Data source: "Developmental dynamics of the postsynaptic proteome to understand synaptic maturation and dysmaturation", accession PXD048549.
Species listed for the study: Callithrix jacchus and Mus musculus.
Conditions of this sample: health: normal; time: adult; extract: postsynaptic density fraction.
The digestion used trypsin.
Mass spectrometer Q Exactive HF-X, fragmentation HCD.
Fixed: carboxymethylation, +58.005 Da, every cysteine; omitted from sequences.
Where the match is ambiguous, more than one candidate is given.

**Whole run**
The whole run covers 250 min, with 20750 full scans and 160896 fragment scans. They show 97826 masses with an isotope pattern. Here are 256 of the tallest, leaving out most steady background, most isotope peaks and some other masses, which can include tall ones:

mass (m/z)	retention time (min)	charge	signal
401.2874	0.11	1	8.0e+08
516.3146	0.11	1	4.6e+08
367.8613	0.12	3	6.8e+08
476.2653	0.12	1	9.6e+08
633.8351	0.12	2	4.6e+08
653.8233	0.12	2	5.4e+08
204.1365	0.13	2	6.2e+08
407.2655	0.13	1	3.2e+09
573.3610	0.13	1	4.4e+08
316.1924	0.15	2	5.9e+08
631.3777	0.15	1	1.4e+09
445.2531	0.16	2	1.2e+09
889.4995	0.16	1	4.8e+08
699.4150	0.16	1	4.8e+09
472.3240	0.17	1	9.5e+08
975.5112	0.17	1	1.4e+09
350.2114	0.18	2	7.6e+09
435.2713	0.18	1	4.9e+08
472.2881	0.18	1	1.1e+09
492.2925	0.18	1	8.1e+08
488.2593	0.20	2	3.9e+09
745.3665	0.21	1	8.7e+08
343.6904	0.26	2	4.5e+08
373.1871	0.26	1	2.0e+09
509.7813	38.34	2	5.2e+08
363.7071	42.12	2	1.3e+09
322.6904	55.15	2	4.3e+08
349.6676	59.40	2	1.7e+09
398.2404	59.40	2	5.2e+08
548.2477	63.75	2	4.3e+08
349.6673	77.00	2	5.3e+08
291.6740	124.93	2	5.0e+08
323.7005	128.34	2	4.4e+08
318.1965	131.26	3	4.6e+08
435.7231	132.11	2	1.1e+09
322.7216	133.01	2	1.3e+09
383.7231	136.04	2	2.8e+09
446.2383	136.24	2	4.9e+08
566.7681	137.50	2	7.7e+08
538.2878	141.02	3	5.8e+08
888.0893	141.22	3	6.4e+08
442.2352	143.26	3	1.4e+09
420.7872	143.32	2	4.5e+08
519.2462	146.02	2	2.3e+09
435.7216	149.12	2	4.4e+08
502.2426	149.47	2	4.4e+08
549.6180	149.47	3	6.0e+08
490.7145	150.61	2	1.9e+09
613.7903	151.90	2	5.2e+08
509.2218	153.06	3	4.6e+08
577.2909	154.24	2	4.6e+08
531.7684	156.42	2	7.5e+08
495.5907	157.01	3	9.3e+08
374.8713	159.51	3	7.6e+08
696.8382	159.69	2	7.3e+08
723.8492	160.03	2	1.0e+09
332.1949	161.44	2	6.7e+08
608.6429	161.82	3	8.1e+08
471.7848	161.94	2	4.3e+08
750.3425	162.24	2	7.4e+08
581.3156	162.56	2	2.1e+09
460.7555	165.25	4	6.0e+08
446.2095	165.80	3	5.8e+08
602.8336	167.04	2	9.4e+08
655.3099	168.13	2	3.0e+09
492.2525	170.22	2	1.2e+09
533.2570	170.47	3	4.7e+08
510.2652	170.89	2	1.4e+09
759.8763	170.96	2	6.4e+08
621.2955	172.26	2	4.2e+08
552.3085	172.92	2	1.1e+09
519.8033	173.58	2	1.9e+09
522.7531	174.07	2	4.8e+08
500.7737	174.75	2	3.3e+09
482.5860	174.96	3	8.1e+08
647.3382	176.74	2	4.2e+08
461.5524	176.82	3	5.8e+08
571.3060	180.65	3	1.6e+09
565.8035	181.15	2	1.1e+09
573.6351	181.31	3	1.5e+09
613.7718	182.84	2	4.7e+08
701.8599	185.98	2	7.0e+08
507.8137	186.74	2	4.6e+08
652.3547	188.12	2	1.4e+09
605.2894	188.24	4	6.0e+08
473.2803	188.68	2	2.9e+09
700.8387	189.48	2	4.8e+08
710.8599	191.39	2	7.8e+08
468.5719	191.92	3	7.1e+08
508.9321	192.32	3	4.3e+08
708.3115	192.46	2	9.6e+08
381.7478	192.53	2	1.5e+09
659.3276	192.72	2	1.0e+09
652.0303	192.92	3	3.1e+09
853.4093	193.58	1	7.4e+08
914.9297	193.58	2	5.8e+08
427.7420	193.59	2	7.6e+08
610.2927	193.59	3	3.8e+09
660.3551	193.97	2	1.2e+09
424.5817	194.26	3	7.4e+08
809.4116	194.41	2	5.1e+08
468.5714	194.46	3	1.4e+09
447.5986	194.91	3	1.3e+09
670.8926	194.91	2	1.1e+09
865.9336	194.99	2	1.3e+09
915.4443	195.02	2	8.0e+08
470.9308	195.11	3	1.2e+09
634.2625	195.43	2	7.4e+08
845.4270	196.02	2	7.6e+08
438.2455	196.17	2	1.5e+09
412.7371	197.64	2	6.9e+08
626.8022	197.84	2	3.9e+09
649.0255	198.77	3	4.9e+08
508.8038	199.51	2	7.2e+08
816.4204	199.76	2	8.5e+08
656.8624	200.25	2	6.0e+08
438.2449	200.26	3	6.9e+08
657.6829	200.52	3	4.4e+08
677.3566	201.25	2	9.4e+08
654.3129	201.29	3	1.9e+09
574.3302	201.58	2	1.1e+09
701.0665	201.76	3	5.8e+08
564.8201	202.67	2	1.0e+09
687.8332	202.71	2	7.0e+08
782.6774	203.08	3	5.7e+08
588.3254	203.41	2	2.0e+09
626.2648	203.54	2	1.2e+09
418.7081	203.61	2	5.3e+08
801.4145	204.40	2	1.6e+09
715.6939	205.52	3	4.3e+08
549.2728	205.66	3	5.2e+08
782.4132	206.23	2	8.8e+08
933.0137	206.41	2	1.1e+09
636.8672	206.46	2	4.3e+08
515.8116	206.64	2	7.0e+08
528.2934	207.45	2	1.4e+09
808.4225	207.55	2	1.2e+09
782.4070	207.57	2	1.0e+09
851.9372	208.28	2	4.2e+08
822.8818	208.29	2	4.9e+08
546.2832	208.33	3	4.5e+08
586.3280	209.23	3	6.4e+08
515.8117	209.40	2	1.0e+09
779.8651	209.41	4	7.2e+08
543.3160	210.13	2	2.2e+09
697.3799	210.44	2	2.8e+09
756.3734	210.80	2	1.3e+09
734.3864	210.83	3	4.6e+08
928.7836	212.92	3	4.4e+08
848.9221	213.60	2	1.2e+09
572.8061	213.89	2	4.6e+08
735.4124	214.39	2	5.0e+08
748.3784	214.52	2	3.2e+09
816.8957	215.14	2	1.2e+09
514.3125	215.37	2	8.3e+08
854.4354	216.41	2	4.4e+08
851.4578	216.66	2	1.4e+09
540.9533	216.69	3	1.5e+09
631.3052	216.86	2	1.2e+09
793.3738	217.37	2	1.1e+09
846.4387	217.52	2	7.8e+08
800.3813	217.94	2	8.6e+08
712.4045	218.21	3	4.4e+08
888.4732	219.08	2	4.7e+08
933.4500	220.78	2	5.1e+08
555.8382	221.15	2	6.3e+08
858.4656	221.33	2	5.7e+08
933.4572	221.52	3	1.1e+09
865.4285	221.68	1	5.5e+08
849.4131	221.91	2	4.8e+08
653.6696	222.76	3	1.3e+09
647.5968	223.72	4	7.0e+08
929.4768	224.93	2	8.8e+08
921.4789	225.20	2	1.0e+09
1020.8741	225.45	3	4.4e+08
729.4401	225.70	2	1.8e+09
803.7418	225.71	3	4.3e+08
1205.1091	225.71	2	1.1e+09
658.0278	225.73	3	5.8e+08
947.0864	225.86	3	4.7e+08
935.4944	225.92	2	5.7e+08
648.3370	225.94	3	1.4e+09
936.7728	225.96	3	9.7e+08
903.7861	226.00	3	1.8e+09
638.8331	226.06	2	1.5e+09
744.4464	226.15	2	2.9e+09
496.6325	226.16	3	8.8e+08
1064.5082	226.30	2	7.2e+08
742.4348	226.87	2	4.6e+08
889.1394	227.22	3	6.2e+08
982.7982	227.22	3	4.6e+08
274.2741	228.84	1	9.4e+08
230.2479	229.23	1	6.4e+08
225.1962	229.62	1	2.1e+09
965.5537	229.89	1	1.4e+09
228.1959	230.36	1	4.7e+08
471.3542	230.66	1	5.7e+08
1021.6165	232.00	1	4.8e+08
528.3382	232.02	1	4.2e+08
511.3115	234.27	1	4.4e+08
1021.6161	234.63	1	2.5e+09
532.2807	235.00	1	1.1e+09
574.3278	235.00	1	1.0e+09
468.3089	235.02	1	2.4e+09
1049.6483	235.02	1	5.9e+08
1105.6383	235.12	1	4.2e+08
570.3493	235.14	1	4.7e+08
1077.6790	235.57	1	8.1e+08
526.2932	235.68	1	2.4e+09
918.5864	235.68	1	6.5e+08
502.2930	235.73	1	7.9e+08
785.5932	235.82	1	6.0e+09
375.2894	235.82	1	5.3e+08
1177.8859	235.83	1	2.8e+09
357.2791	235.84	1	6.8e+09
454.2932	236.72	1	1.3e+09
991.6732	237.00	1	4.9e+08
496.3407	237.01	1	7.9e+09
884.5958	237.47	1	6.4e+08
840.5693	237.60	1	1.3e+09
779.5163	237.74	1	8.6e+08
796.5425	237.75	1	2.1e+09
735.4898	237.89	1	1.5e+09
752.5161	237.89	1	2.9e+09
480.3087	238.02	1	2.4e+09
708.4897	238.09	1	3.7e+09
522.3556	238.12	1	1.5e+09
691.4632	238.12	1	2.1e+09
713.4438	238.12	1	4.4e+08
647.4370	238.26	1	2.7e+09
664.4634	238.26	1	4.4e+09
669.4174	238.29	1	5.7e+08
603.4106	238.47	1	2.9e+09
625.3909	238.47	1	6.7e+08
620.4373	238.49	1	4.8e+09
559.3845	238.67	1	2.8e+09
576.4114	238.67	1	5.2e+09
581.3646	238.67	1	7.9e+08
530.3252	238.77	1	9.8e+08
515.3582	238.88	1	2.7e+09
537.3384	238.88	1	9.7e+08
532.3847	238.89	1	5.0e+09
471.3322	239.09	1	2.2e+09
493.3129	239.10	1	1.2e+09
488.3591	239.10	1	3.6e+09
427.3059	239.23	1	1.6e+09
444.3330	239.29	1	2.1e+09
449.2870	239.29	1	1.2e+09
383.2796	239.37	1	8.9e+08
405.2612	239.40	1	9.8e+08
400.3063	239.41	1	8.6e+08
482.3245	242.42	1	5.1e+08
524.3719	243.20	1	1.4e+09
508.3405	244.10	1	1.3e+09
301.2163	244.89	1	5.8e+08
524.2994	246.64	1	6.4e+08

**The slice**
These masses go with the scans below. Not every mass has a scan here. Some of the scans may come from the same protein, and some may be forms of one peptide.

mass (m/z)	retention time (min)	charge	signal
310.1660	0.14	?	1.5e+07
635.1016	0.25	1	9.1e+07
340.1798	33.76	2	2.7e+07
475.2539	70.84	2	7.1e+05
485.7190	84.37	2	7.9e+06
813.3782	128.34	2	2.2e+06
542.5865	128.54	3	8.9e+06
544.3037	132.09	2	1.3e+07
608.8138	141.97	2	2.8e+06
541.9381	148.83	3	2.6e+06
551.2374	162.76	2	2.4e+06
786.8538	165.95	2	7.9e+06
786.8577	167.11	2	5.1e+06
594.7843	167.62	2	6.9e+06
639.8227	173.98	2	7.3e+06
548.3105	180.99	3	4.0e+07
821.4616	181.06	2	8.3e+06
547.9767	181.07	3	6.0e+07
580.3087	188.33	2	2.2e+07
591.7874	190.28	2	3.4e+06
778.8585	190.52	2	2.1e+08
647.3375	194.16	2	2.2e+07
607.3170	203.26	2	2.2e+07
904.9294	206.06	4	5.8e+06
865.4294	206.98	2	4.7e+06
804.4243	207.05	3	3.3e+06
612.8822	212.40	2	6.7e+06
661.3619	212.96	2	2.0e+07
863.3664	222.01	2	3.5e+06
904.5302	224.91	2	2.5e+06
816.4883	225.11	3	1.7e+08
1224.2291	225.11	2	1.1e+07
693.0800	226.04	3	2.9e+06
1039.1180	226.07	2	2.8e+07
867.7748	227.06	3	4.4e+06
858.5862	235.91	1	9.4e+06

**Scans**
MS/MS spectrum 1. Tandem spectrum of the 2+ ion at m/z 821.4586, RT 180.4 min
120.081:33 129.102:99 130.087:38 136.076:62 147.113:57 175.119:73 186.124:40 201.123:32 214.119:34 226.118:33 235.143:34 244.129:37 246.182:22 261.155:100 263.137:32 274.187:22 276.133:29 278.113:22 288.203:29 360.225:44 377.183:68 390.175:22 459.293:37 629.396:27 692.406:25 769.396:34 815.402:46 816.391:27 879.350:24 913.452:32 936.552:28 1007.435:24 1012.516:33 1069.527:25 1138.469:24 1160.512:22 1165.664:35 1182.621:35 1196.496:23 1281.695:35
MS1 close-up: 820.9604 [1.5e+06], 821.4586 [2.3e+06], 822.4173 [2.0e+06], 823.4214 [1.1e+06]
Assignment: no reliable match

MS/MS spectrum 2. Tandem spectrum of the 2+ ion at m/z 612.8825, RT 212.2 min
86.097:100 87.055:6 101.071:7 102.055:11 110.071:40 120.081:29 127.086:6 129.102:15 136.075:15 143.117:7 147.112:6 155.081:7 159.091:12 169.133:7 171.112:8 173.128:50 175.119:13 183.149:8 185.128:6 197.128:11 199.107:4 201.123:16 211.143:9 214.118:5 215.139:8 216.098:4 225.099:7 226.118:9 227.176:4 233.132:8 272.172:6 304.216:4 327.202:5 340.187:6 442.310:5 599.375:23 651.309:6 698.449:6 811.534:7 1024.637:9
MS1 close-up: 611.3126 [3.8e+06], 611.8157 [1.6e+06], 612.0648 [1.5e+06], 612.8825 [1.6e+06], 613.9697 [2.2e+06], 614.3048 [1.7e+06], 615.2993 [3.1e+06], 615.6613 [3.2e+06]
Assignment: SIGGVLVPLELK
Confidence: probable, 85%
Source protein: CB1 cannabinoid receptor-interacting protein 1 (CNRIP1, F7F7F9)
Labelled peaks: 147.112 y1 | 599.375 y5 | 698.449 y6 | 811.534 y7 | 1024.637 y10 | 201.123 b2 | 129.102 y1-H2O | 173.128 a2 | 143.117 IG-CO internal | 169.133 VP-CO internal | 171.112 IG internal | 183.149 PL-CO internal | 197.128 VP internal | 211.143 PL internal | 214.118 GGV internal | 327.202 IGGV internal | 340.187 PLE internal | 86.097 L/I immonium | 102.055 E immonium

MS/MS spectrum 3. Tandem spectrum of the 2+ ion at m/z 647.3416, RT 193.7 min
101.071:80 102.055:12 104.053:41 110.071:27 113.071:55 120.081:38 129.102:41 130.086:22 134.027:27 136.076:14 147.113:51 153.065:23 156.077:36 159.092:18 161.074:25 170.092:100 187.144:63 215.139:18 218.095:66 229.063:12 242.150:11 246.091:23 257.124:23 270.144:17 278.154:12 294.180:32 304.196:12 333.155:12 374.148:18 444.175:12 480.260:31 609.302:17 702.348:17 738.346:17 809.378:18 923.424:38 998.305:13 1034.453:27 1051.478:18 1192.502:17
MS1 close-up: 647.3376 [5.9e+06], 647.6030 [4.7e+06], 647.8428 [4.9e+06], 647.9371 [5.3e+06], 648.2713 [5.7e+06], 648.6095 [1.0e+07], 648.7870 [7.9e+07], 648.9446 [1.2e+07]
Assignment: TLQLDSNFEVK
Confidence: uncertain, 60%
Source protein: Pre-mRNA-processing factor 19 (PRPF19, U3EI55), if the peptide is right
Labelled peaks: 147.113 y1 | 215.139 b2 | 129.102 y1-H2O | 130.086 y1-NH3 | 187.144 a2 | 101.071 Q immonium | 102.055 E immonium | 120.081 F immonium

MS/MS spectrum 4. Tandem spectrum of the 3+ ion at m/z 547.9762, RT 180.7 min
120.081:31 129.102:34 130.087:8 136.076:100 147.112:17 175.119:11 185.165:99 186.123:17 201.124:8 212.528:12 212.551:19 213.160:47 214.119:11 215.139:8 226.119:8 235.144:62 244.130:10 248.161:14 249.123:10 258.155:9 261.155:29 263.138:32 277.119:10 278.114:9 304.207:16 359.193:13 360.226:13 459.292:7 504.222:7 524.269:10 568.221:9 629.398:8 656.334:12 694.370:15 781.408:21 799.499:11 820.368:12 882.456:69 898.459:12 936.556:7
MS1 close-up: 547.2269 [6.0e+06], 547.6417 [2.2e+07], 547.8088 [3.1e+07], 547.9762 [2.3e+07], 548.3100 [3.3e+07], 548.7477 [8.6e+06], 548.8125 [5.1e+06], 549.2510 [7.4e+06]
Assignment: no reliable match

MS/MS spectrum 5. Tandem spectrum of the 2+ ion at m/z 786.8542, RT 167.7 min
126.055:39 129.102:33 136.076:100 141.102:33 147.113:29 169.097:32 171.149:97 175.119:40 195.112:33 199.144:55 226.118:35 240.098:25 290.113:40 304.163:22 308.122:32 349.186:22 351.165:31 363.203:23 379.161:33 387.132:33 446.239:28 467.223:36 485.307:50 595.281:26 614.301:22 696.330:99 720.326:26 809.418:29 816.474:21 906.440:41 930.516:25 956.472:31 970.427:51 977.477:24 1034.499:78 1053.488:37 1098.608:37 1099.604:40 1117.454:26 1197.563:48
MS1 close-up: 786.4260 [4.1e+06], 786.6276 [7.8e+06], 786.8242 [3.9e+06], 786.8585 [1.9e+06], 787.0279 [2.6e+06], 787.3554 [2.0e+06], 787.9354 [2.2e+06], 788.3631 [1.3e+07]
Assignment: VVEQM(+15.99)CITQYER
Confidence: secure, 99%
Source protein: Major prion protein (PRNP, A0A2R8MM57)
Labelled peaks: 175.119 y1 | 304.163 y2 | 467.223 y3 | 595.281 y4 | 696.330 y5 | 809.418 y6 | 970.427 y7 | 1117.454 y8 | 199.144 b2 | 171.149 a2 | 136.076 Y immonium

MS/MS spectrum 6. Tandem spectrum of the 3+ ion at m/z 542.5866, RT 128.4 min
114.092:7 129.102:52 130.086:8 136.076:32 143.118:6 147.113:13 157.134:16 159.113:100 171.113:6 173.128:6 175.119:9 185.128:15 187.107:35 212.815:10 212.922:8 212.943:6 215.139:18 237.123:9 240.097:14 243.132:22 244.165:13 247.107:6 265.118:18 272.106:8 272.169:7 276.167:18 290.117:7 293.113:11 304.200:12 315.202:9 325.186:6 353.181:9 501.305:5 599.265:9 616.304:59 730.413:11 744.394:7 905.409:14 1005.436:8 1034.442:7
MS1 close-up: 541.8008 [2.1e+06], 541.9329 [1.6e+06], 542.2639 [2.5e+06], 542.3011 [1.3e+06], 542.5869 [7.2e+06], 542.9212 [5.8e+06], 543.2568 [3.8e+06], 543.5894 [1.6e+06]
Assignment: SVIEYECKPNETR
Confidence: secure, 99%
Source protein: CB1 cannabinoid receptor-interacting protein 1 (CNRIP1, F7F7F9)
Labelled peaks: 175.119 y1 | 276.167 y2 | 616.304 y5 | 744.394 y6 | 905.409 y7 | 1034.442 y8 | 599.265 y9(2+) | 187.107 b2 | 159.113 a2 | 215.139 IE-CO internal | 243.132 IE internal | 265.118 EY-CO internal | 290.117 CK internal | 293.113 EY internal | 136.076 Y immonium

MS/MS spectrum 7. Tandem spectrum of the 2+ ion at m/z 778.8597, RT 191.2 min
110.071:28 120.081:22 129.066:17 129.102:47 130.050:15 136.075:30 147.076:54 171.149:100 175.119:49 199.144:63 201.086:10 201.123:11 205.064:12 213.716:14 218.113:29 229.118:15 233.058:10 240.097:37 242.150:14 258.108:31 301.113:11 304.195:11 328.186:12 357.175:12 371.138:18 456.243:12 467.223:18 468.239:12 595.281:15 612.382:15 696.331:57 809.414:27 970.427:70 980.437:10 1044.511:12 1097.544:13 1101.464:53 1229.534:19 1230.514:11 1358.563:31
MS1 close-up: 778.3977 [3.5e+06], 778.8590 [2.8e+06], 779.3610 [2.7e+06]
Compared with scan 5, this peptide measures about 15.99 Da lighter. The peaks in common include that scan's b2, y1, y3, y4, y5, y6 and y7. Shifted by that mass: that scan's y8 to 1101.464.
Assignment: VVEQMCITQYER
Confidence: secure, 99%
Source protein: Major prion protein (PRNP, A0A2R8MM57)
Labelled peaks: 175.119 y1 | 467.223 y3 | 595.281 y4 | 696.331 y5 | 809.414 y6 | 970.427 y7 | 1101.464 y8 | 1229.534 y9 | 1358.563 y10 | 199.144 b2 | 328.186 b3 | 456.243 b4 | 171.149 a2 | 201.123 VE-CO internal | 229.118 VE internal | 240.097 EQ-H2O internal | 258.108 EQ internal | 357.175 VEQ internal | 136.075 Y immonium

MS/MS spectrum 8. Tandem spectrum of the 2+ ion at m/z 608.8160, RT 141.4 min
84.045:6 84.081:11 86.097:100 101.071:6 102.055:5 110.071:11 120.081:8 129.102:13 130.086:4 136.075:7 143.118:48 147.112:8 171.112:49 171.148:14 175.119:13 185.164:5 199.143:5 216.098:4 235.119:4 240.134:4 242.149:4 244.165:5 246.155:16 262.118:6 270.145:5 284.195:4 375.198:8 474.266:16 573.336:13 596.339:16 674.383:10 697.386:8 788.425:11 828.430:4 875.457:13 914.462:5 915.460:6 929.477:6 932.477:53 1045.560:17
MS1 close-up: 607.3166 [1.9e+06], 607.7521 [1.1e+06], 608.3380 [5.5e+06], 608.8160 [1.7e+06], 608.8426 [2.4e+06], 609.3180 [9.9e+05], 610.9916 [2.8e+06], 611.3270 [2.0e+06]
Assignment: SSITMTPPASPK
Confidence: secure, 99%
Source protein: Ankyrin 3 (ANK3, F7D3K5)
Labelled peaks: 147.112 y1 | 244.165 y2 | 596.339 y6 | 697.386 y7 | 828.430 y8 | 929.477 y9 | 129.102 y1-H2O | 130.086 y1-NH3 | 270.145 b3-H2O | 84.081 K-NH3 immonium | 86.097 L/I immonium

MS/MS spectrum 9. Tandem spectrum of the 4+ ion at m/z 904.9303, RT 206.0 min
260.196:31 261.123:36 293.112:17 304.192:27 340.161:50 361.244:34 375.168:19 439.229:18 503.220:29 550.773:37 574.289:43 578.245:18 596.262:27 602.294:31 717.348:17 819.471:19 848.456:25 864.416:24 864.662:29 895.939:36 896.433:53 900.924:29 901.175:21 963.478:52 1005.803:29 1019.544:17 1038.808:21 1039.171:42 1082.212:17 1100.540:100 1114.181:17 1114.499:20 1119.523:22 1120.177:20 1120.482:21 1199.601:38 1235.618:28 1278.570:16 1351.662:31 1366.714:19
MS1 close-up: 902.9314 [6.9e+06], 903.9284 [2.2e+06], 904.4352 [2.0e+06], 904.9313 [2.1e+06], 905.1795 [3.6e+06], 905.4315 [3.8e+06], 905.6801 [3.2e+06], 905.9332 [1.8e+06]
Assignment: YPNQVYYRPVDQYNNQNNFVHDCVNITIK
Confidence: probable, 90%
Source protein: Major prion protein (PRNP, A0A2R8MM57)
Labelled peaks: 260.196 y2 | 361.244 y3 | 848.456 y7 | 963.478 y8 | 1100.540 y9 | 550.773 y9(2+) | 1199.601 y10 | 1005.803 y24(3+) | 1119.523 y27(3+) | 261.123 b2 | 375.168 b3 | 503.220 b4 | 602.294 b5 | 900.924 b14(2+) | 340.161 PNQ internal | 439.229 PNQV internal

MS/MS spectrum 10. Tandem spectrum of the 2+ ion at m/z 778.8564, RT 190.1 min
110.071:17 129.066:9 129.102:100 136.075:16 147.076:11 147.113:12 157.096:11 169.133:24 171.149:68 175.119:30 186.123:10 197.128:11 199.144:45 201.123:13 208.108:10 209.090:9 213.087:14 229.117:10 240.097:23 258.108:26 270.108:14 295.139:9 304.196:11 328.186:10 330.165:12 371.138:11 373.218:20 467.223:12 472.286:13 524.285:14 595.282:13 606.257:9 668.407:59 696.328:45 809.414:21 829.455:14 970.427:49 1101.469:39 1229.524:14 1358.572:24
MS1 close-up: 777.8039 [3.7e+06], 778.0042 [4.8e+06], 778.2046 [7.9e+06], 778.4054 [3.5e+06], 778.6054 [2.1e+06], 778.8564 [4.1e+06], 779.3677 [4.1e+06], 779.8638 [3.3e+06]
Same precursor as scan 7. Recurring here: that scan's y3, y4, y5, y6, y7, y8, y9 and y10.
Assignment: VVEQMCITQYER
Confidence: secure, 99%
Source protein: Major prion protein (PRNP, A0A2R8MM57)
Labelled peaks: 175.119 y1 | 467.223 y3 | 595.282 y4 | 696.328 y5 | 809.414 y6 | 970.427 y7 | 1101.469 y8 | 1229.524 y9 | 1358.572 y10 | 199.144 b2 | 328.186 b3 | 606.257 y9-H2O(2+) | 171.149 a2 | 201.123 VE-CO internal | 229.117 VE internal | 240.097 EQ-H2O internal | 258.108 EQ internal | 136.075 Y immonium

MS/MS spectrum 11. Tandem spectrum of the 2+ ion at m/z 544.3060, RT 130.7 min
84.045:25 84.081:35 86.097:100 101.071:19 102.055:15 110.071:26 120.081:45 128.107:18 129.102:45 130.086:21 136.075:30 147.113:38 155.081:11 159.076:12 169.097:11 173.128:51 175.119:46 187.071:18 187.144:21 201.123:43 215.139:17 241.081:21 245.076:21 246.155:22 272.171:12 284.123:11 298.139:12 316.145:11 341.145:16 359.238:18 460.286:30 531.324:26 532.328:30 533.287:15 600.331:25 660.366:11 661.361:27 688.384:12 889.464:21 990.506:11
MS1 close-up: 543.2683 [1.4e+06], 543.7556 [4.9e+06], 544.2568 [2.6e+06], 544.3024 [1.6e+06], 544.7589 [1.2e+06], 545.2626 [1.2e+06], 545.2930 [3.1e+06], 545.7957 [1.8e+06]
Assignment: QATVEEIAVK
Confidence: uncertain, 60%
Source protein: Ankyrin 3 (ANK3, F7D3K5), if the peptide is right
Labelled peaks: 147.113 y1 | 688.384 y6 | 129.102 y1-H2O | 130.086 y1-NH3 | 284.123 b3-NH3 | 101.071 a1 | 84.045 E-H2O immonium | 84.081 K-NH3 immonium | 86.097 L/I immonium | 102.055 E immonium

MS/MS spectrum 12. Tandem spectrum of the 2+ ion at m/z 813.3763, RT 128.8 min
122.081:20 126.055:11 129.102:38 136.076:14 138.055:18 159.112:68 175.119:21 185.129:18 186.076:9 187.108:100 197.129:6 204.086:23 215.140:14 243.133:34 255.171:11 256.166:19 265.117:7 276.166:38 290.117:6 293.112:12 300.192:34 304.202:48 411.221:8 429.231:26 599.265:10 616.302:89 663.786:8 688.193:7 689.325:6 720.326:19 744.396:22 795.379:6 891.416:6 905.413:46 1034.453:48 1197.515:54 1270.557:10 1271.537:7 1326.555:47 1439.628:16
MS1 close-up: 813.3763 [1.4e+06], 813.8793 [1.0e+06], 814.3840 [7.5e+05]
Same neutral mass as scan 6, in a different charge state and at about the same time. Shared peaks include scan 6's b2, y1, y2, y5, y6, y7, y8 and y9(2+).
Assignment: SVIEYECKPNETR
Confidence: secure, 99%
Source protein: CB1 cannabinoid receptor-interacting protein 1 (CNRIP1, F7F7F9)
Labelled peaks: 175.119 y1 | 276.166 y2 | 616.302 y5 | 744.396 y6 | 905.413 y7 | 1034.453 y8 | 1197.515 y9 | 599.265 y9(2+) | 1326.555 y10 | 663.786 y10(2+) | 1439.628 y11 | 720.326 y11(2+) | 187.108 b2 | 300.192 b3 | 429.231 b4 | 411.221 b4-H2O | 159.112 a2 | 215.140 IE-CO internal | 243.133 IE internal | 265.117 EY-CO internal | 290.117 CK internal | 293.112 EY internal | 136.076 Y immonium

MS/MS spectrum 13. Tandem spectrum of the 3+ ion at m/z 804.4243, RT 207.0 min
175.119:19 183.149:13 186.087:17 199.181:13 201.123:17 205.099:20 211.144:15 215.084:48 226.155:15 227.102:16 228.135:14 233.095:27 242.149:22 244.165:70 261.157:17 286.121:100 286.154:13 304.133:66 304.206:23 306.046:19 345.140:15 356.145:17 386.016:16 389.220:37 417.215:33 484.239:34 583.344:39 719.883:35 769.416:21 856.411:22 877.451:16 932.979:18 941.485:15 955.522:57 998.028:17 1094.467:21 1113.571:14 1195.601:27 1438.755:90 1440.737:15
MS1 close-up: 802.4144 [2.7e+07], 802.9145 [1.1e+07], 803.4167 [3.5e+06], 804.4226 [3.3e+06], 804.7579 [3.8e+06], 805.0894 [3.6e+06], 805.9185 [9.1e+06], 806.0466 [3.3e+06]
Assignment: MTAILQTDVPEEKPFQPELPK
Confidence: secure, 99%
Source protein: Ankyrin 3 (ANK3, F7D3K5)
Labelled peaks: 244.165 y2 | 583.344 y5 | 955.522 y8 | 1438.755 y12 | 719.883 y12(2+) | 769.416 y13(2+) | 877.451 y15(2+) | 941.485 y16(2+) | 998.028 y17(2+) | 233.095 b2 | 304.133 b3 | 417.215 b4 | 226.155 y2-H2O | 932.979 y16-NH3(2+) | 215.084 b2-H2O | 286.121 b3-H2O | 205.099 a2 | 389.220 a4 | 183.149 LP-CO internal | 211.144 LP internal | 227.102 PE internal | 242.149 LQ internal | 345.140 QTD internal | 356.145 PEE internal | 484.239 PEEK internal

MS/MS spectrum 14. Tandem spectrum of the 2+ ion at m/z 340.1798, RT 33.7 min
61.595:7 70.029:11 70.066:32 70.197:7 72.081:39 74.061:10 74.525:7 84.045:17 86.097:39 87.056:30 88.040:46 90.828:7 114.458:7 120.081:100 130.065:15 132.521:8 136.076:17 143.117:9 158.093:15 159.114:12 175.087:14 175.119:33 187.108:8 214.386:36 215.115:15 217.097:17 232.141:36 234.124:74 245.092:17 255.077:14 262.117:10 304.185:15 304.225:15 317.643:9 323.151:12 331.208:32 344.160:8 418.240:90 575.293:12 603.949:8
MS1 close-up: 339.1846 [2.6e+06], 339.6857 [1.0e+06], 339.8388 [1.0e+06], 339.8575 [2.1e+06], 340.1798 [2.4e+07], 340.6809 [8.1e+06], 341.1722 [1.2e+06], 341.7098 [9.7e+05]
Assignment: SGFAAAR
Confidence: uncertain, 60%
Source protein: NIPI-like protein (Eif3c, P97398, Mus musculus), if the peptide is right
Labelled peaks: 175.119 y1 | 158.093 y1-NH3 | 575.293 y6-NH3 | 120.081 F immonium

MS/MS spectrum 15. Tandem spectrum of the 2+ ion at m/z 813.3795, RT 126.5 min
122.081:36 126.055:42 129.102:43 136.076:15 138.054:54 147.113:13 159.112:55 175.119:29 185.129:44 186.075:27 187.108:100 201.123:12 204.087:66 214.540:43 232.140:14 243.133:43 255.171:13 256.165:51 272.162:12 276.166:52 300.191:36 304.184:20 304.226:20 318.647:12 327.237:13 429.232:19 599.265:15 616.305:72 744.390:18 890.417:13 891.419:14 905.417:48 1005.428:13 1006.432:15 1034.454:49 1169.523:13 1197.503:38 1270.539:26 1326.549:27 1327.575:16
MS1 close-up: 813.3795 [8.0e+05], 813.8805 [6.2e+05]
Same precursor as scan 12, but 2 min earlier. Recurring here: that scan's y2, y5, y6, y7, y8, y9, y9(2+) and y10.
Assignment: SVIEYECKPNETR
Confidence: secure, 99%
Source protein: CB1 cannabinoid receptor-interacting protein 1 (CNRIP1, F7F7F9)
Labelled peaks: 175.119 y1 | 276.166 y2 | 616.305 y5 | 744.390 y6 | 905.417 y7 | 1034.454 y8 | 1197.503 y9 | 599.265 y9(2+) | 1326.549 y10 | 187.108 b2 | 300.191 b3 | 429.232 b4 | 159.112 a2 | 243.133 IE internal | 136.076 Y immonium

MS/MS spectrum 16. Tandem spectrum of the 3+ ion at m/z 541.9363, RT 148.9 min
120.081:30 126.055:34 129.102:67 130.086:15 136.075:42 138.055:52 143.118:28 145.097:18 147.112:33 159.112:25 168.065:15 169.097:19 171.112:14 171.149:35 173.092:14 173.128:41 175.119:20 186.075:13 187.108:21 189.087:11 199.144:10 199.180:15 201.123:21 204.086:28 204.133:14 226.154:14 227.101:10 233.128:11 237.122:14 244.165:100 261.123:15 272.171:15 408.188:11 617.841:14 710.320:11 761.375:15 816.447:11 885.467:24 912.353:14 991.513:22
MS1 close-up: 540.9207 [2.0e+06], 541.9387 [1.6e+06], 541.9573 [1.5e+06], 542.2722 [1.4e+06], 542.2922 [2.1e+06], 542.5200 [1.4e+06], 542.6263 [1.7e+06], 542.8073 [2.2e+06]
Assignment: TKPYFPESQNDIGK
Confidence: probable, 90%
Source protein: Ankyrin 3 (ANK3, F7D3K5)
Labelled peaks: 147.112 y1 | 204.133 y2 | 159.112 y3(2+) | 761.375 y7 | 129.102 y1-H2O | 130.086 y1-NH3 | 187.108 y2-NH3 | 237.122 b4-NH3(2+) | 120.081 F immonium | 136.075 Y immonium

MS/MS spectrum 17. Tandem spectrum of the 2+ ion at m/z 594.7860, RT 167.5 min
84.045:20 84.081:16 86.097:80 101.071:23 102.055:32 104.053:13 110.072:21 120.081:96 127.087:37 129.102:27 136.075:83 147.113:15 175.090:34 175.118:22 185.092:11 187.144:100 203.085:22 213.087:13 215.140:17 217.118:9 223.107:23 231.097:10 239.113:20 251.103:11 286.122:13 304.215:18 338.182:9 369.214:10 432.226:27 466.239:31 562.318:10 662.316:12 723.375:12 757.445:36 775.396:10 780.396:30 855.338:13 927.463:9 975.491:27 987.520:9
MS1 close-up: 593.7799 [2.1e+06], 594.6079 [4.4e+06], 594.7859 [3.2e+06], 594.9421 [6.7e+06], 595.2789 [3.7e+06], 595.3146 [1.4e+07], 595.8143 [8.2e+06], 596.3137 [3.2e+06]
Assignment: YSYLTEPGMK
Confidence: secure, 99%
Source protein: Ankyrin 3 (ANK3, F7D3K5)
Labelled peaks: 147.113 y1 | 432.226 y4 | 662.316 y6 | 775.396 y7 | 251.103 b2 | 129.102 y1-H2O | 223.107 a2 | 286.122 PGM internal | 84.045 E-H2O immonium | 84.081 K-NH3 immonium | 86.097 L/I immonium | 102.055 E immonium | 104.053 M immonium | 136.075 Y immonium

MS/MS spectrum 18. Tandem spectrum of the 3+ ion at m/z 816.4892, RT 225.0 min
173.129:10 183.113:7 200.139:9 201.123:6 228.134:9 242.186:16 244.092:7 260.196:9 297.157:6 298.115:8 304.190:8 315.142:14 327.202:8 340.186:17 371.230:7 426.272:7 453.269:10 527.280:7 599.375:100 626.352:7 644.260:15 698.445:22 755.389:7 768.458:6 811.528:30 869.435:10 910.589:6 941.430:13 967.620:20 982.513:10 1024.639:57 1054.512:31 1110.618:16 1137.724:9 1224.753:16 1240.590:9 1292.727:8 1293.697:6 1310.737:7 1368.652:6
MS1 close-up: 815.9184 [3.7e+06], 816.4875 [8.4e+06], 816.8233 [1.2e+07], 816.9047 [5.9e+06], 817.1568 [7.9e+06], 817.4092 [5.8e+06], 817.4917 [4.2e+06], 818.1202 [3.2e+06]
Relative to scan 2, the neutral mass is about 1222.70 Da heavier. Shared peaks include that scan's y5, y6, y7 and y10.
Assignment: IKPSTLQVENISIGGVLVPLELK
Confidence: secure, 99%
Source protein: CB1 cannabinoid receptor-interacting protein 1 (CNRIP1, F7F7F9)
Labelled peaks: 260.196 y2 | 599.375 y5 | 698.445 y6 | 811.528 y7 | 910.589 y8 | 967.620 y9 | 1024.639 y10 | 1137.724 y11 | 1224.753 y12 | 242.186 b2 | 426.272 b4 | 768.458 b7 | 1110.618 b10 | 1310.737 b12 | 371.230 y3-H2O | 1292.727 b12-H2O | 1293.697 b12-NH3 | 173.129 IS-CO internal | 183.113 IS-H2O internal | 200.139 QV-CO internal | 201.123 IS internal | 228.134 QV internal | 244.092 EN internal | 327.202 IGGV internal | 340.186 PLE internal | 453.269 PLEL internal | 527.280 PSTLQ internal | 626.352 PSTLQV internal

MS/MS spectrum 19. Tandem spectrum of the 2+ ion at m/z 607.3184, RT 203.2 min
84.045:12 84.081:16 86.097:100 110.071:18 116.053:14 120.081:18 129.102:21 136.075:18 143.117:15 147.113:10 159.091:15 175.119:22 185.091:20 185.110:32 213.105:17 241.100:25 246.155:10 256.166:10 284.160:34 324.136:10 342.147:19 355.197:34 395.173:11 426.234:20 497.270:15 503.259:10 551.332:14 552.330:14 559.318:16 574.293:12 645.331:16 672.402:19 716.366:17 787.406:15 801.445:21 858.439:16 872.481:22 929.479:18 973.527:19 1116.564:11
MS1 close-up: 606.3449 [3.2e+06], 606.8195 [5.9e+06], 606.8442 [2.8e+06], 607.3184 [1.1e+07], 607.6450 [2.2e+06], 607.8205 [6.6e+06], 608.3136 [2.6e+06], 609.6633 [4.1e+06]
Assignment: no reliable match

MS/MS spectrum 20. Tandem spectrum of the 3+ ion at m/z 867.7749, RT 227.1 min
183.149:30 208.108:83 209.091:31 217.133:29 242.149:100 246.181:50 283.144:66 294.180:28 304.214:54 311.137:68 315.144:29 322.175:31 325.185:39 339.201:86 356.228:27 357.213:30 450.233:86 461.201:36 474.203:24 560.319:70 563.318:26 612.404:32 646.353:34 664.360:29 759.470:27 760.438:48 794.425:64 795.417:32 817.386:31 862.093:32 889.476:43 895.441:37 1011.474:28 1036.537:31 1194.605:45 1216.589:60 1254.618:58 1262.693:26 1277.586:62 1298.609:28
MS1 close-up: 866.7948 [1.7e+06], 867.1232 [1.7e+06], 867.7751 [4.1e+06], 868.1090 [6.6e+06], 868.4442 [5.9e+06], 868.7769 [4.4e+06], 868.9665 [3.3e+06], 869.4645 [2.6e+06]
Assignment: not identified

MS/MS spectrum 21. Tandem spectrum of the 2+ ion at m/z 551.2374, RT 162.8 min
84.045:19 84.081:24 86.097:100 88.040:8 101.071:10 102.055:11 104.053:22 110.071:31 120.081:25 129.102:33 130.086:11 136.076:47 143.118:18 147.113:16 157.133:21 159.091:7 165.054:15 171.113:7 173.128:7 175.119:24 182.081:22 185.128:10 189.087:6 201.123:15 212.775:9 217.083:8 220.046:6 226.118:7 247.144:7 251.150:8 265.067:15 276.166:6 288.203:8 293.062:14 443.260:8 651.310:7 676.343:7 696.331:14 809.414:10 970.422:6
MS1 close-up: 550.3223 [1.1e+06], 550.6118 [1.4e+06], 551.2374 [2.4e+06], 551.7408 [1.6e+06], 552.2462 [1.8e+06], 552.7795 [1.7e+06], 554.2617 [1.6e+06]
Against scan 10, this peptide measures about 455.24 Da lighter. Recurring here: that scan's y1, y5, y6 and y7.
Assignment: MCITQYER
Confidence: favoured, 75%
Source protein: Major prion protein (PRNP, A0A2R8MM57), if the peptide is right
Labelled peaks: 175.119 y1 | 696.331 y5 | 809.414 y6 | 970.422 y7 | 293.062 b2 | 265.067 a2 | 84.045 E-H2O immonium | 86.097 L/I immonium | 101.071 Q immonium | 102.055 E immonium | 104.053 M immonium | 136.076 Y immonium

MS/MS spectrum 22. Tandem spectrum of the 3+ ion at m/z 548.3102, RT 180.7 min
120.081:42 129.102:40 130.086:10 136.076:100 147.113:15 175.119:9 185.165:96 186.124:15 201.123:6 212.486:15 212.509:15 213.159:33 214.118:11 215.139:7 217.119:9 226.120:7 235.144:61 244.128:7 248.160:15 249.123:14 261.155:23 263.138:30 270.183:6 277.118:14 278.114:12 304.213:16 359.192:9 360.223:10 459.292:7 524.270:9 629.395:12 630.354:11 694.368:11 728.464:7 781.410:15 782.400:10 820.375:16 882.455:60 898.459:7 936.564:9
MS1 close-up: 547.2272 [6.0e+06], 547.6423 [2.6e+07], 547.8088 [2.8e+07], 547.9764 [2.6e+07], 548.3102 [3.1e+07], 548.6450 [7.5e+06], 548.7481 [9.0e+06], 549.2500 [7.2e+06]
Assignment: VYDVTQHAVGIVVNK as its M+1 isotope
Confidence: probable, 90%
Source protein: Large ribosomal subunit protein eL21 (LOC118153695, A0A8I3X1T0)
Labelled peaks: 147.113 y1 | 261.155 y2 | 360.223 y3 | 459.292 y4 | 629.395 y6 | 728.464 y7 | 936.564 y9 | 263.138 b2 | 129.102 y1-H2O | 130.086 y1-NH3 | 244.128 y2-NH3 | 235.144 a2 | 270.183 VGI internal | 136.076 Y immonium

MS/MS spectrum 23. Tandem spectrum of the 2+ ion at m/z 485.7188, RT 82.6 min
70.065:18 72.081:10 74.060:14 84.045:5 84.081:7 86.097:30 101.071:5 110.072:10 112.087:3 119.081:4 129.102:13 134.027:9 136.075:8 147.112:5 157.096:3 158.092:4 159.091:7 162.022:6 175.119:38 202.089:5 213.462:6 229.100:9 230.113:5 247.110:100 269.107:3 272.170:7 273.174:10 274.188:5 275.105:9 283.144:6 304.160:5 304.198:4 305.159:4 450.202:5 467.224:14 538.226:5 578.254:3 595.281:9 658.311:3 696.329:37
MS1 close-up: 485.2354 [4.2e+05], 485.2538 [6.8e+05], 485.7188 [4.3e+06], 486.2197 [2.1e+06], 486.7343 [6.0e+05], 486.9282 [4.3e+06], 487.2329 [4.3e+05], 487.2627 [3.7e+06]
Compared with scan 10, the neutral mass is about 586.28 Da lighter. Recurring here: scan 10's y1, y3, y4 and y5.
Assignment: CITQYER
Confidence: secure, 99%
Source protein: Major prion protein (PRNP, A0A2R8MM57)
Labelled peaks: 175.119 y1 | 304.160 y2 | 467.224 y3 | 595.281 y4 | 696.329 y5 | 275.105 b2 | 158.092 y1-NH3 | 578.254 y4-NH3 | 134.027 a1 | 247.110 a2 | 230.113 TQ internal | 74.060 T immonium | 84.045 E-H2O immonium | 86.097 L/I immonium | 101.071 Q immonium | 112.087 R-NH3 immonium | 136.075 Y immonium

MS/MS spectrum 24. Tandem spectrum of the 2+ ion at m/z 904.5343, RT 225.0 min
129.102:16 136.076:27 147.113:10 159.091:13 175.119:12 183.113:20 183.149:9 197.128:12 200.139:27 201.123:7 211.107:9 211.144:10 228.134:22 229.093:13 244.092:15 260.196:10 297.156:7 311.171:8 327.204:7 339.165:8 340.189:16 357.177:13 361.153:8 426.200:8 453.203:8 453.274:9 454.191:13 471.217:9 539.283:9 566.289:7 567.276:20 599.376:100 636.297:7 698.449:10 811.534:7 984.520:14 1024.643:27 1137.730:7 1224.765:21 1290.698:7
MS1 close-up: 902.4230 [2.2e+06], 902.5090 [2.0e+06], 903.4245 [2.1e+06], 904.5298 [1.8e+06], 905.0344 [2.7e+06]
Relative to scan 2, this peptide measures about 583.30 Da heavier. The peaks in common include scan 2's y1, y5, y6, y7 and y10.
Assignment: QVENISIGGVLVPLELK
Confidence: secure, 99%
Source protein: CB1 cannabinoid receptor-interacting protein 1 (CNRIP1, F7F7F9)
Labelled peaks: 147.113 y1 | 260.196 y2 | 599.376 y5 | 698.449 y6 | 811.534 y7 | 1024.643 y10 | 1137.730 y11 | 1224.765 y12 | 228.134 b2 | 357.177 b3 | 471.217 b4 | 129.102 y1-H2O | 211.107 b2-NH3 | 339.165 b3-H2O | 453.203 b4-H2O | 454.191 b4-NH3 | 566.289 b5-H2O | 567.276 b5-NH3 | 200.139 a2 | 183.113 IS-H2O internal | 183.149 PL-CO internal | 197.128 VP internal | 201.123 IS internal | 211.144 PL internal | 244.092 EN internal | 327.204 IGGV internal | 340.189 PLE internal | 453.274 PLEL internal

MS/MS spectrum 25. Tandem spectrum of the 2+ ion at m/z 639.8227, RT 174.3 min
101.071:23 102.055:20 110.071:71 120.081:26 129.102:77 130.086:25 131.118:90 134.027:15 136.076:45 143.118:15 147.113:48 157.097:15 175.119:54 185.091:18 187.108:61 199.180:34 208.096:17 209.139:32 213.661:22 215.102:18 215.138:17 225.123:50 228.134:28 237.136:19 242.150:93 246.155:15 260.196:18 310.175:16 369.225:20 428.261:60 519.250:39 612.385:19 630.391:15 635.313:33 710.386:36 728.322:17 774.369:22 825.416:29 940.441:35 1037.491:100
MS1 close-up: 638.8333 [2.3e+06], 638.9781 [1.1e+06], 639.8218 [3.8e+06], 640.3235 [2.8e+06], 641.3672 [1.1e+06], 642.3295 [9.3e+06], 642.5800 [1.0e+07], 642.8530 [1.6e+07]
Assignment: IQPN(+0.98)DGPVFYK
Confidence: secure, 99%
Source protein: CB1 cannabinoid receptor-interacting protein 1 (CNRIP1, F7F7F9)
Labelled peaks: 147.113 y1 | 310.175 y2 | 710.386 y6 | 825.416 y7 | 940.441 y8 | 1037.491 y9 | 519.250 y9(2+) | 242.150 b2 | 129.102 y1-H2O | 130.086 y1-NH3 | 225.123 b2-NH3 | 101.071 Q immonium | 120.081 F immonium | 136.076 Y immonium

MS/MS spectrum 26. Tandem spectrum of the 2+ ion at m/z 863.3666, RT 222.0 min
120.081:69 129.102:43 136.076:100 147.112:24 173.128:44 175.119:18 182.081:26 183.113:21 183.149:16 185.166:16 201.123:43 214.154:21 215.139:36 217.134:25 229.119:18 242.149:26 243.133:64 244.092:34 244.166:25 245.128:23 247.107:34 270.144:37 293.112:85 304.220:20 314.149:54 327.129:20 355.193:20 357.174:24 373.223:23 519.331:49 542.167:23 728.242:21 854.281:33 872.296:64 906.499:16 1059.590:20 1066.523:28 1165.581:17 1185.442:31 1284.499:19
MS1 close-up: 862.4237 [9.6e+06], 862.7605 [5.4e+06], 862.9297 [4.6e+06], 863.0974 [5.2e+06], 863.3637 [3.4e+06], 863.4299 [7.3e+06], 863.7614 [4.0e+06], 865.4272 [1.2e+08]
Assignment: DHCQWGSPFSVIEY
Confidence: probable, 85%
Source protein: CB1 cannabinoid receptor-interacting protein 1 (CNRIP1, F7F7F9)
Labelled peaks: 182.081 y1 | 542.167 b4 | 728.242 b5 | 872.296 b7 | 293.112 y2-H2O | 854.281 b7-H2O | 1185.442 b10-H2O | 1284.499 b11-H2O | 120.081 F immonium | 136.076 Y immonium

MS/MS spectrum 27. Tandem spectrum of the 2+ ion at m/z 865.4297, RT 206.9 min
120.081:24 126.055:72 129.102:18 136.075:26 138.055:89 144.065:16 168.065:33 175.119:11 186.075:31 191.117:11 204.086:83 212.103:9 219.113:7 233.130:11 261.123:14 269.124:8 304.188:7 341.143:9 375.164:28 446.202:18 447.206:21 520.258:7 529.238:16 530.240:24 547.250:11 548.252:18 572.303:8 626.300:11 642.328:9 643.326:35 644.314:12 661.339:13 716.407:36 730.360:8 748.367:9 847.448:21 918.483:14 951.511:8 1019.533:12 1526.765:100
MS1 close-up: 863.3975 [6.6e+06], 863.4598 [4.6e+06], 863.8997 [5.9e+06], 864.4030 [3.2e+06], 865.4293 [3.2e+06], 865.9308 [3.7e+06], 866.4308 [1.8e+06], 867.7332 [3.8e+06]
Assignment: AFSTTTAMPFSPLR plus O-linked sugar of composition HexNAc1 (+203.079 Da), site not determined
Confidence: probable, 90%
Source protein: Ankyrin 3 (ANK3, F7D3K5)
Labelled peaks: 175.119 y1 | 716.407 y6 | 847.448 y7 | 918.483 y8 | 1019.533 y9 | 219.113 b2 | 191.117 a2 | 138.055 oxonium HexNAc fragment | 144.065 oxonium HexNAc fragment | 168.065 oxonium HexNAc-2H2O | 186.075 oxonium HexNAc-H2O | 204.086 oxonium HexNAc | 1526.765 Y0 | 447.206 AMPF internal | 120.081 F immonium

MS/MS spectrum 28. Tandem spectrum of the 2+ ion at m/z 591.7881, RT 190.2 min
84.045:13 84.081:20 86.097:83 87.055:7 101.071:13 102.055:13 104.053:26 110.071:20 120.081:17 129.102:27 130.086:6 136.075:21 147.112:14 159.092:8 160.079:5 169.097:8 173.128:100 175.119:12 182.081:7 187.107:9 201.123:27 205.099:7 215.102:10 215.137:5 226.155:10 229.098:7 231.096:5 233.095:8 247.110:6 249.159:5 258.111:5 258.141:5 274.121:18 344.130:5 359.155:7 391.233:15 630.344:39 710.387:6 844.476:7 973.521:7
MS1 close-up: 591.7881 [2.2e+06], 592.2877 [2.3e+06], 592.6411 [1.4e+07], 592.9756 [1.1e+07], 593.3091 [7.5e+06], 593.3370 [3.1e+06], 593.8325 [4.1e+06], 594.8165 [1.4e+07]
Assignment: VDEEFATPFK
Confidence: probable, 90%
Source protein: Ankyrin 3 (ANK3, F7D3K5)
Labelled peaks: 147.112 y1 | 391.233 y3 | 710.387 y6 | 215.102 b2 | 129.102 y1-H2O | 130.086 y1-NH3 | 187.107 a2 | 84.045 E-H2O immonium | 84.081 K-NH3 immonium | 102.055 E immonium | 120.081 F immonium

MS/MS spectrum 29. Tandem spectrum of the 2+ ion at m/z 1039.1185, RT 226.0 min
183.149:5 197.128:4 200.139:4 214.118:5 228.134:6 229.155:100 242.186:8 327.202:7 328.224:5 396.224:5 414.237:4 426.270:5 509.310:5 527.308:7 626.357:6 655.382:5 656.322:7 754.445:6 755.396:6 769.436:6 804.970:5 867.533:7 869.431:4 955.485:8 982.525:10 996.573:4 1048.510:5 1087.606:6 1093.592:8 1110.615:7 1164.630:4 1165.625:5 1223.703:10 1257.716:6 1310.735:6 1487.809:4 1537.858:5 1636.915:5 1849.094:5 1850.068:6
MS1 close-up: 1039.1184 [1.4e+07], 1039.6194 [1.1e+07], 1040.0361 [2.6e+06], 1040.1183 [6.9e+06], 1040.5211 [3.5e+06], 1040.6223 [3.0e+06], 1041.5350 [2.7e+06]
Relative to scan 18, the neutral mass is about 370.22 Da lighter. Shared peaks include that scan's b2, b4, b10 and b12. Moved by the same mass: scan 18's y5 to 229.155 (y2 here), y6 to 328.224 (y3 here).
Assignment: IKPSTLQVENISIGGVLVPL
Confidence: secure, 99%
Source protein: CB1 cannabinoid receptor-interacting protein 1 (CNRIP1, F7F7F9)
Labelled peaks: 229.155 y2 | 328.224 y3 | 242.186 b2 | 426.270 b4 | 867.533 b8 | 996.573 b9 | 1110.615 b10 | 1223.703 b11 | 1310.735 b12 | 1537.858 b15 | 769.436 b15(2+) | 1636.915 b16 | 1849.094 b18 | 509.310 b5-H2O | 1093.592 b10-NH3 | 197.128 VP internal | 200.139 QV-CO internal | 214.118 GGV internal | 228.134 QV internal | 327.202 IGGV internal | 414.237 KPST internal

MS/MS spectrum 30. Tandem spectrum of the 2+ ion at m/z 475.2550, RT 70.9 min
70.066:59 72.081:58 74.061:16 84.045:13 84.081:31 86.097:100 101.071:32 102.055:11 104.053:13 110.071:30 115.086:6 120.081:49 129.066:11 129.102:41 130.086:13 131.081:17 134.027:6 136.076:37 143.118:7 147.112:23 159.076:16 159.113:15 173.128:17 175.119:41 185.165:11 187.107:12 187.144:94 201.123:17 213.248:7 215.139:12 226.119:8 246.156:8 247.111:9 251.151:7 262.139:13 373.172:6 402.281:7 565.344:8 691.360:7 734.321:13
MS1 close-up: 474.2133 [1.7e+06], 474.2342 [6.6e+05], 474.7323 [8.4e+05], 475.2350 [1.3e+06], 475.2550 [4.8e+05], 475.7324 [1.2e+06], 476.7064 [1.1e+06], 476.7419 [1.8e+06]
Assignment: SAVDAISSAK as its M+1 isotope
Confidence: favoured, 70%
Source protein: Ankyrin 3 (ANK3, F7D3K5), if the peptide is right
Labelled peaks: 147.112 y1 | 691.360 y7 | 159.076 b2 | 373.172 b4 | 129.102 y1-H2O | 130.086 y1-NH3 | 201.123 y2-NH3 | 131.081 a2 | 72.081 V immonium | 84.081 K-NH3 immonium | 86.097 L/I immonium

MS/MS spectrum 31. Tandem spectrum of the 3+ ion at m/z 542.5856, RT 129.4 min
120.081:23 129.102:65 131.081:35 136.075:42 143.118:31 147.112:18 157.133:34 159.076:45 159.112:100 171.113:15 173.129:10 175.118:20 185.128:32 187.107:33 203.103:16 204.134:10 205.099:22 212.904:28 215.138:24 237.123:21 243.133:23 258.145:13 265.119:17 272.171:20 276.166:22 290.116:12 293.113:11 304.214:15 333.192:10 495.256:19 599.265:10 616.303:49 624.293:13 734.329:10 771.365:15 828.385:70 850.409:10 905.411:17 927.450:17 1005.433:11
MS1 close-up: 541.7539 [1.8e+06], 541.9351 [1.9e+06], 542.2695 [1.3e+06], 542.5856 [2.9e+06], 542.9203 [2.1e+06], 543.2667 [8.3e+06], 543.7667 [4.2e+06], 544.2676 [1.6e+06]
Same precursor as scan 6. The peaks in common include scan 6's b2, y1, y2, y5, y7 and y9(2+).
Assignment: SVIEYECKPNETR
Confidence: secure, 99%
Source protein: CB1 cannabinoid receptor-interacting protein 1 (CNRIP1, F7F7F9)
Labelled peaks: 175.118 y1 | 276.166 y2 | 616.303 y5 | 905.411 y7 | 599.265 y9(2+) | 187.107 b2 | 159.112 a2 | 136.075 Y immonium

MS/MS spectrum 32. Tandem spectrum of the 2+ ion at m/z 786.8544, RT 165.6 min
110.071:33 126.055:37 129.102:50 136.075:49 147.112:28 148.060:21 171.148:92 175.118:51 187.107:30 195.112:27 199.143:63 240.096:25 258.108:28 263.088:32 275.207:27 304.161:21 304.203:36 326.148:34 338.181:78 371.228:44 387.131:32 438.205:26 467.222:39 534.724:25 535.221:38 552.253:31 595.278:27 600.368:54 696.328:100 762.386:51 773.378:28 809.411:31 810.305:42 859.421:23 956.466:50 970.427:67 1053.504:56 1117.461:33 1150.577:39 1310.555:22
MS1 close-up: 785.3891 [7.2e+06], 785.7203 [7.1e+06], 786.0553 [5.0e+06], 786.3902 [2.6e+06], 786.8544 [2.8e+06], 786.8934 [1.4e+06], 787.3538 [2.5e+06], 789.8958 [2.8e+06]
The same precursor as scan 5, but 2 min earlier. Shared peaks include scan 5's y1, y2, y3, y4, y5, y6, y7 and y8.
Assignment: VVEQM(+15.99)CITQYER
Confidence: secure, 99%
Source protein: Major prion protein (PRNP, A0A2R8MM57)
Labelled peaks: 175.118 y1 | 304.161 y2 | 467.222 y3 | 595.278 y4 | 696.328 y5 | 809.411 y6 | 970.427 y7 | 1117.461 y8 | 199.143 b2 | 1310.555 y10-CH4SO | 171.148 a2 | 136.075 Y immonium

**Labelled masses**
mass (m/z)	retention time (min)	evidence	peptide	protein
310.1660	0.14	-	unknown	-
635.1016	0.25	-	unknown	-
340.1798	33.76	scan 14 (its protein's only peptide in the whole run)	SGFAAAR (uncertain)	Eif3c, if the peptide is right (rests on one peptide)
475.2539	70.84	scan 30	SAVDAISSAK as its M+1 isotope (uncertain)	ANK3, if the peptide is right
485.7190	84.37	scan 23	CITQYER	PRNP
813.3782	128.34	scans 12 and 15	SVIEYECKPNETR	CNRIP1
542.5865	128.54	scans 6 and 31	SVIEYECKPNETR	CNRIP1
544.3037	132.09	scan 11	QATVEEIAVK (uncertain)	ANK3, if the peptide is right
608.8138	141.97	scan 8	SSITMTPPASPK	ANK3
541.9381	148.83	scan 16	TKPYFPESQNDIGK	ANK3
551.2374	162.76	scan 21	MCITQYER (uncertain)	PRNP, if the peptide is right
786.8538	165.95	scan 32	VVEQM(+15.99)CITQYER	PRNP
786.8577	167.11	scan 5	VVEQM(+15.99)CITQYER	PRNP
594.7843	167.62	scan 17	YSYLTEPGMK	ANK3
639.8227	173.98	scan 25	IQPN(+0.98)DGPVFYK	CNRIP1
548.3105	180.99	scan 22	VYDVTQHAVGIVVNK as its M+1 isotope	Large ribosomal subunit protein eL21 (A0A8I3X1T0)
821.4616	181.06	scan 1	unknown	-
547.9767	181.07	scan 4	unknown	-
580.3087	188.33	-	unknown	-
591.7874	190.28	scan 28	VDEEFATPFK	ANK3
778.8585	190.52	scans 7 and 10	VVEQMCITQYER	PRNP
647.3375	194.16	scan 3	TLQLDSNFEVK (uncertain)	PRPF19, if the peptide is right
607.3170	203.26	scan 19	unknown	-
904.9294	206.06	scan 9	YPNQVYYRPVDQYNNQNNFVHDCVNITIK	PRNP
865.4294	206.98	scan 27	AFSTTTAMPFSPLR with O-linked sugar of composition HexNAc1 (+203.079 Da); the site is not settled	ANK3
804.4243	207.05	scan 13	MTAILQTDVPEEKPFQPELPK	ANK3
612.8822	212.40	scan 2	SIGGVLVPLELK	CNRIP1
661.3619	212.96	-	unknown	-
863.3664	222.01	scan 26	DHCQWGSPFSVIEY	CNRIP1
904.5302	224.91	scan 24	QVENISIGGVLVPLELK	CNRIP1
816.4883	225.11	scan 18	IKPSTLQVENISIGGVLVPLELK	CNRIP1
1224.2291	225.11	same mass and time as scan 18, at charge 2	IKPSTLQVENISIGGVLVPLELK	CNRIP1
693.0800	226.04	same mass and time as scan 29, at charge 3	IKPSTLQVENISIGGVLVPL	CNRIP1
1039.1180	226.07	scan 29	IKPSTLQVENISIGGVLVPL	CNRIP1
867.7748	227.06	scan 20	unknown	-
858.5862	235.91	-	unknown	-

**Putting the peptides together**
- Scans 2, 6, 12, 15, 18, 24, 25, 26, 29 and 31: 7 peptides of CB1 cannabinoid receptor-interacting protein 1 (CNRIP1, F7F7F9). These scans cover residues 16-26, 52-74 and 132-153 of its 164 residues.
- Scans 5, 7, 9, 10, 23 and 32: 3 peptides of Major prion protein (PRNP, A0A2R8MM57). These scans cover residues 271-299 and 323-334 of its 367 residues. Scan 21 may belong here too.
- Scans 8, 13, 16, 17, 27 and 28: 6 peptides of Ankyrin 3 (ANK3, F7D3K5). These scans cover residues 1476-1485, 1646-1657, 1775-1788, 1924-1944, 3533-3542 and 4268-4281 of its 4382 residues. Scans 11 and 30 may belong here too.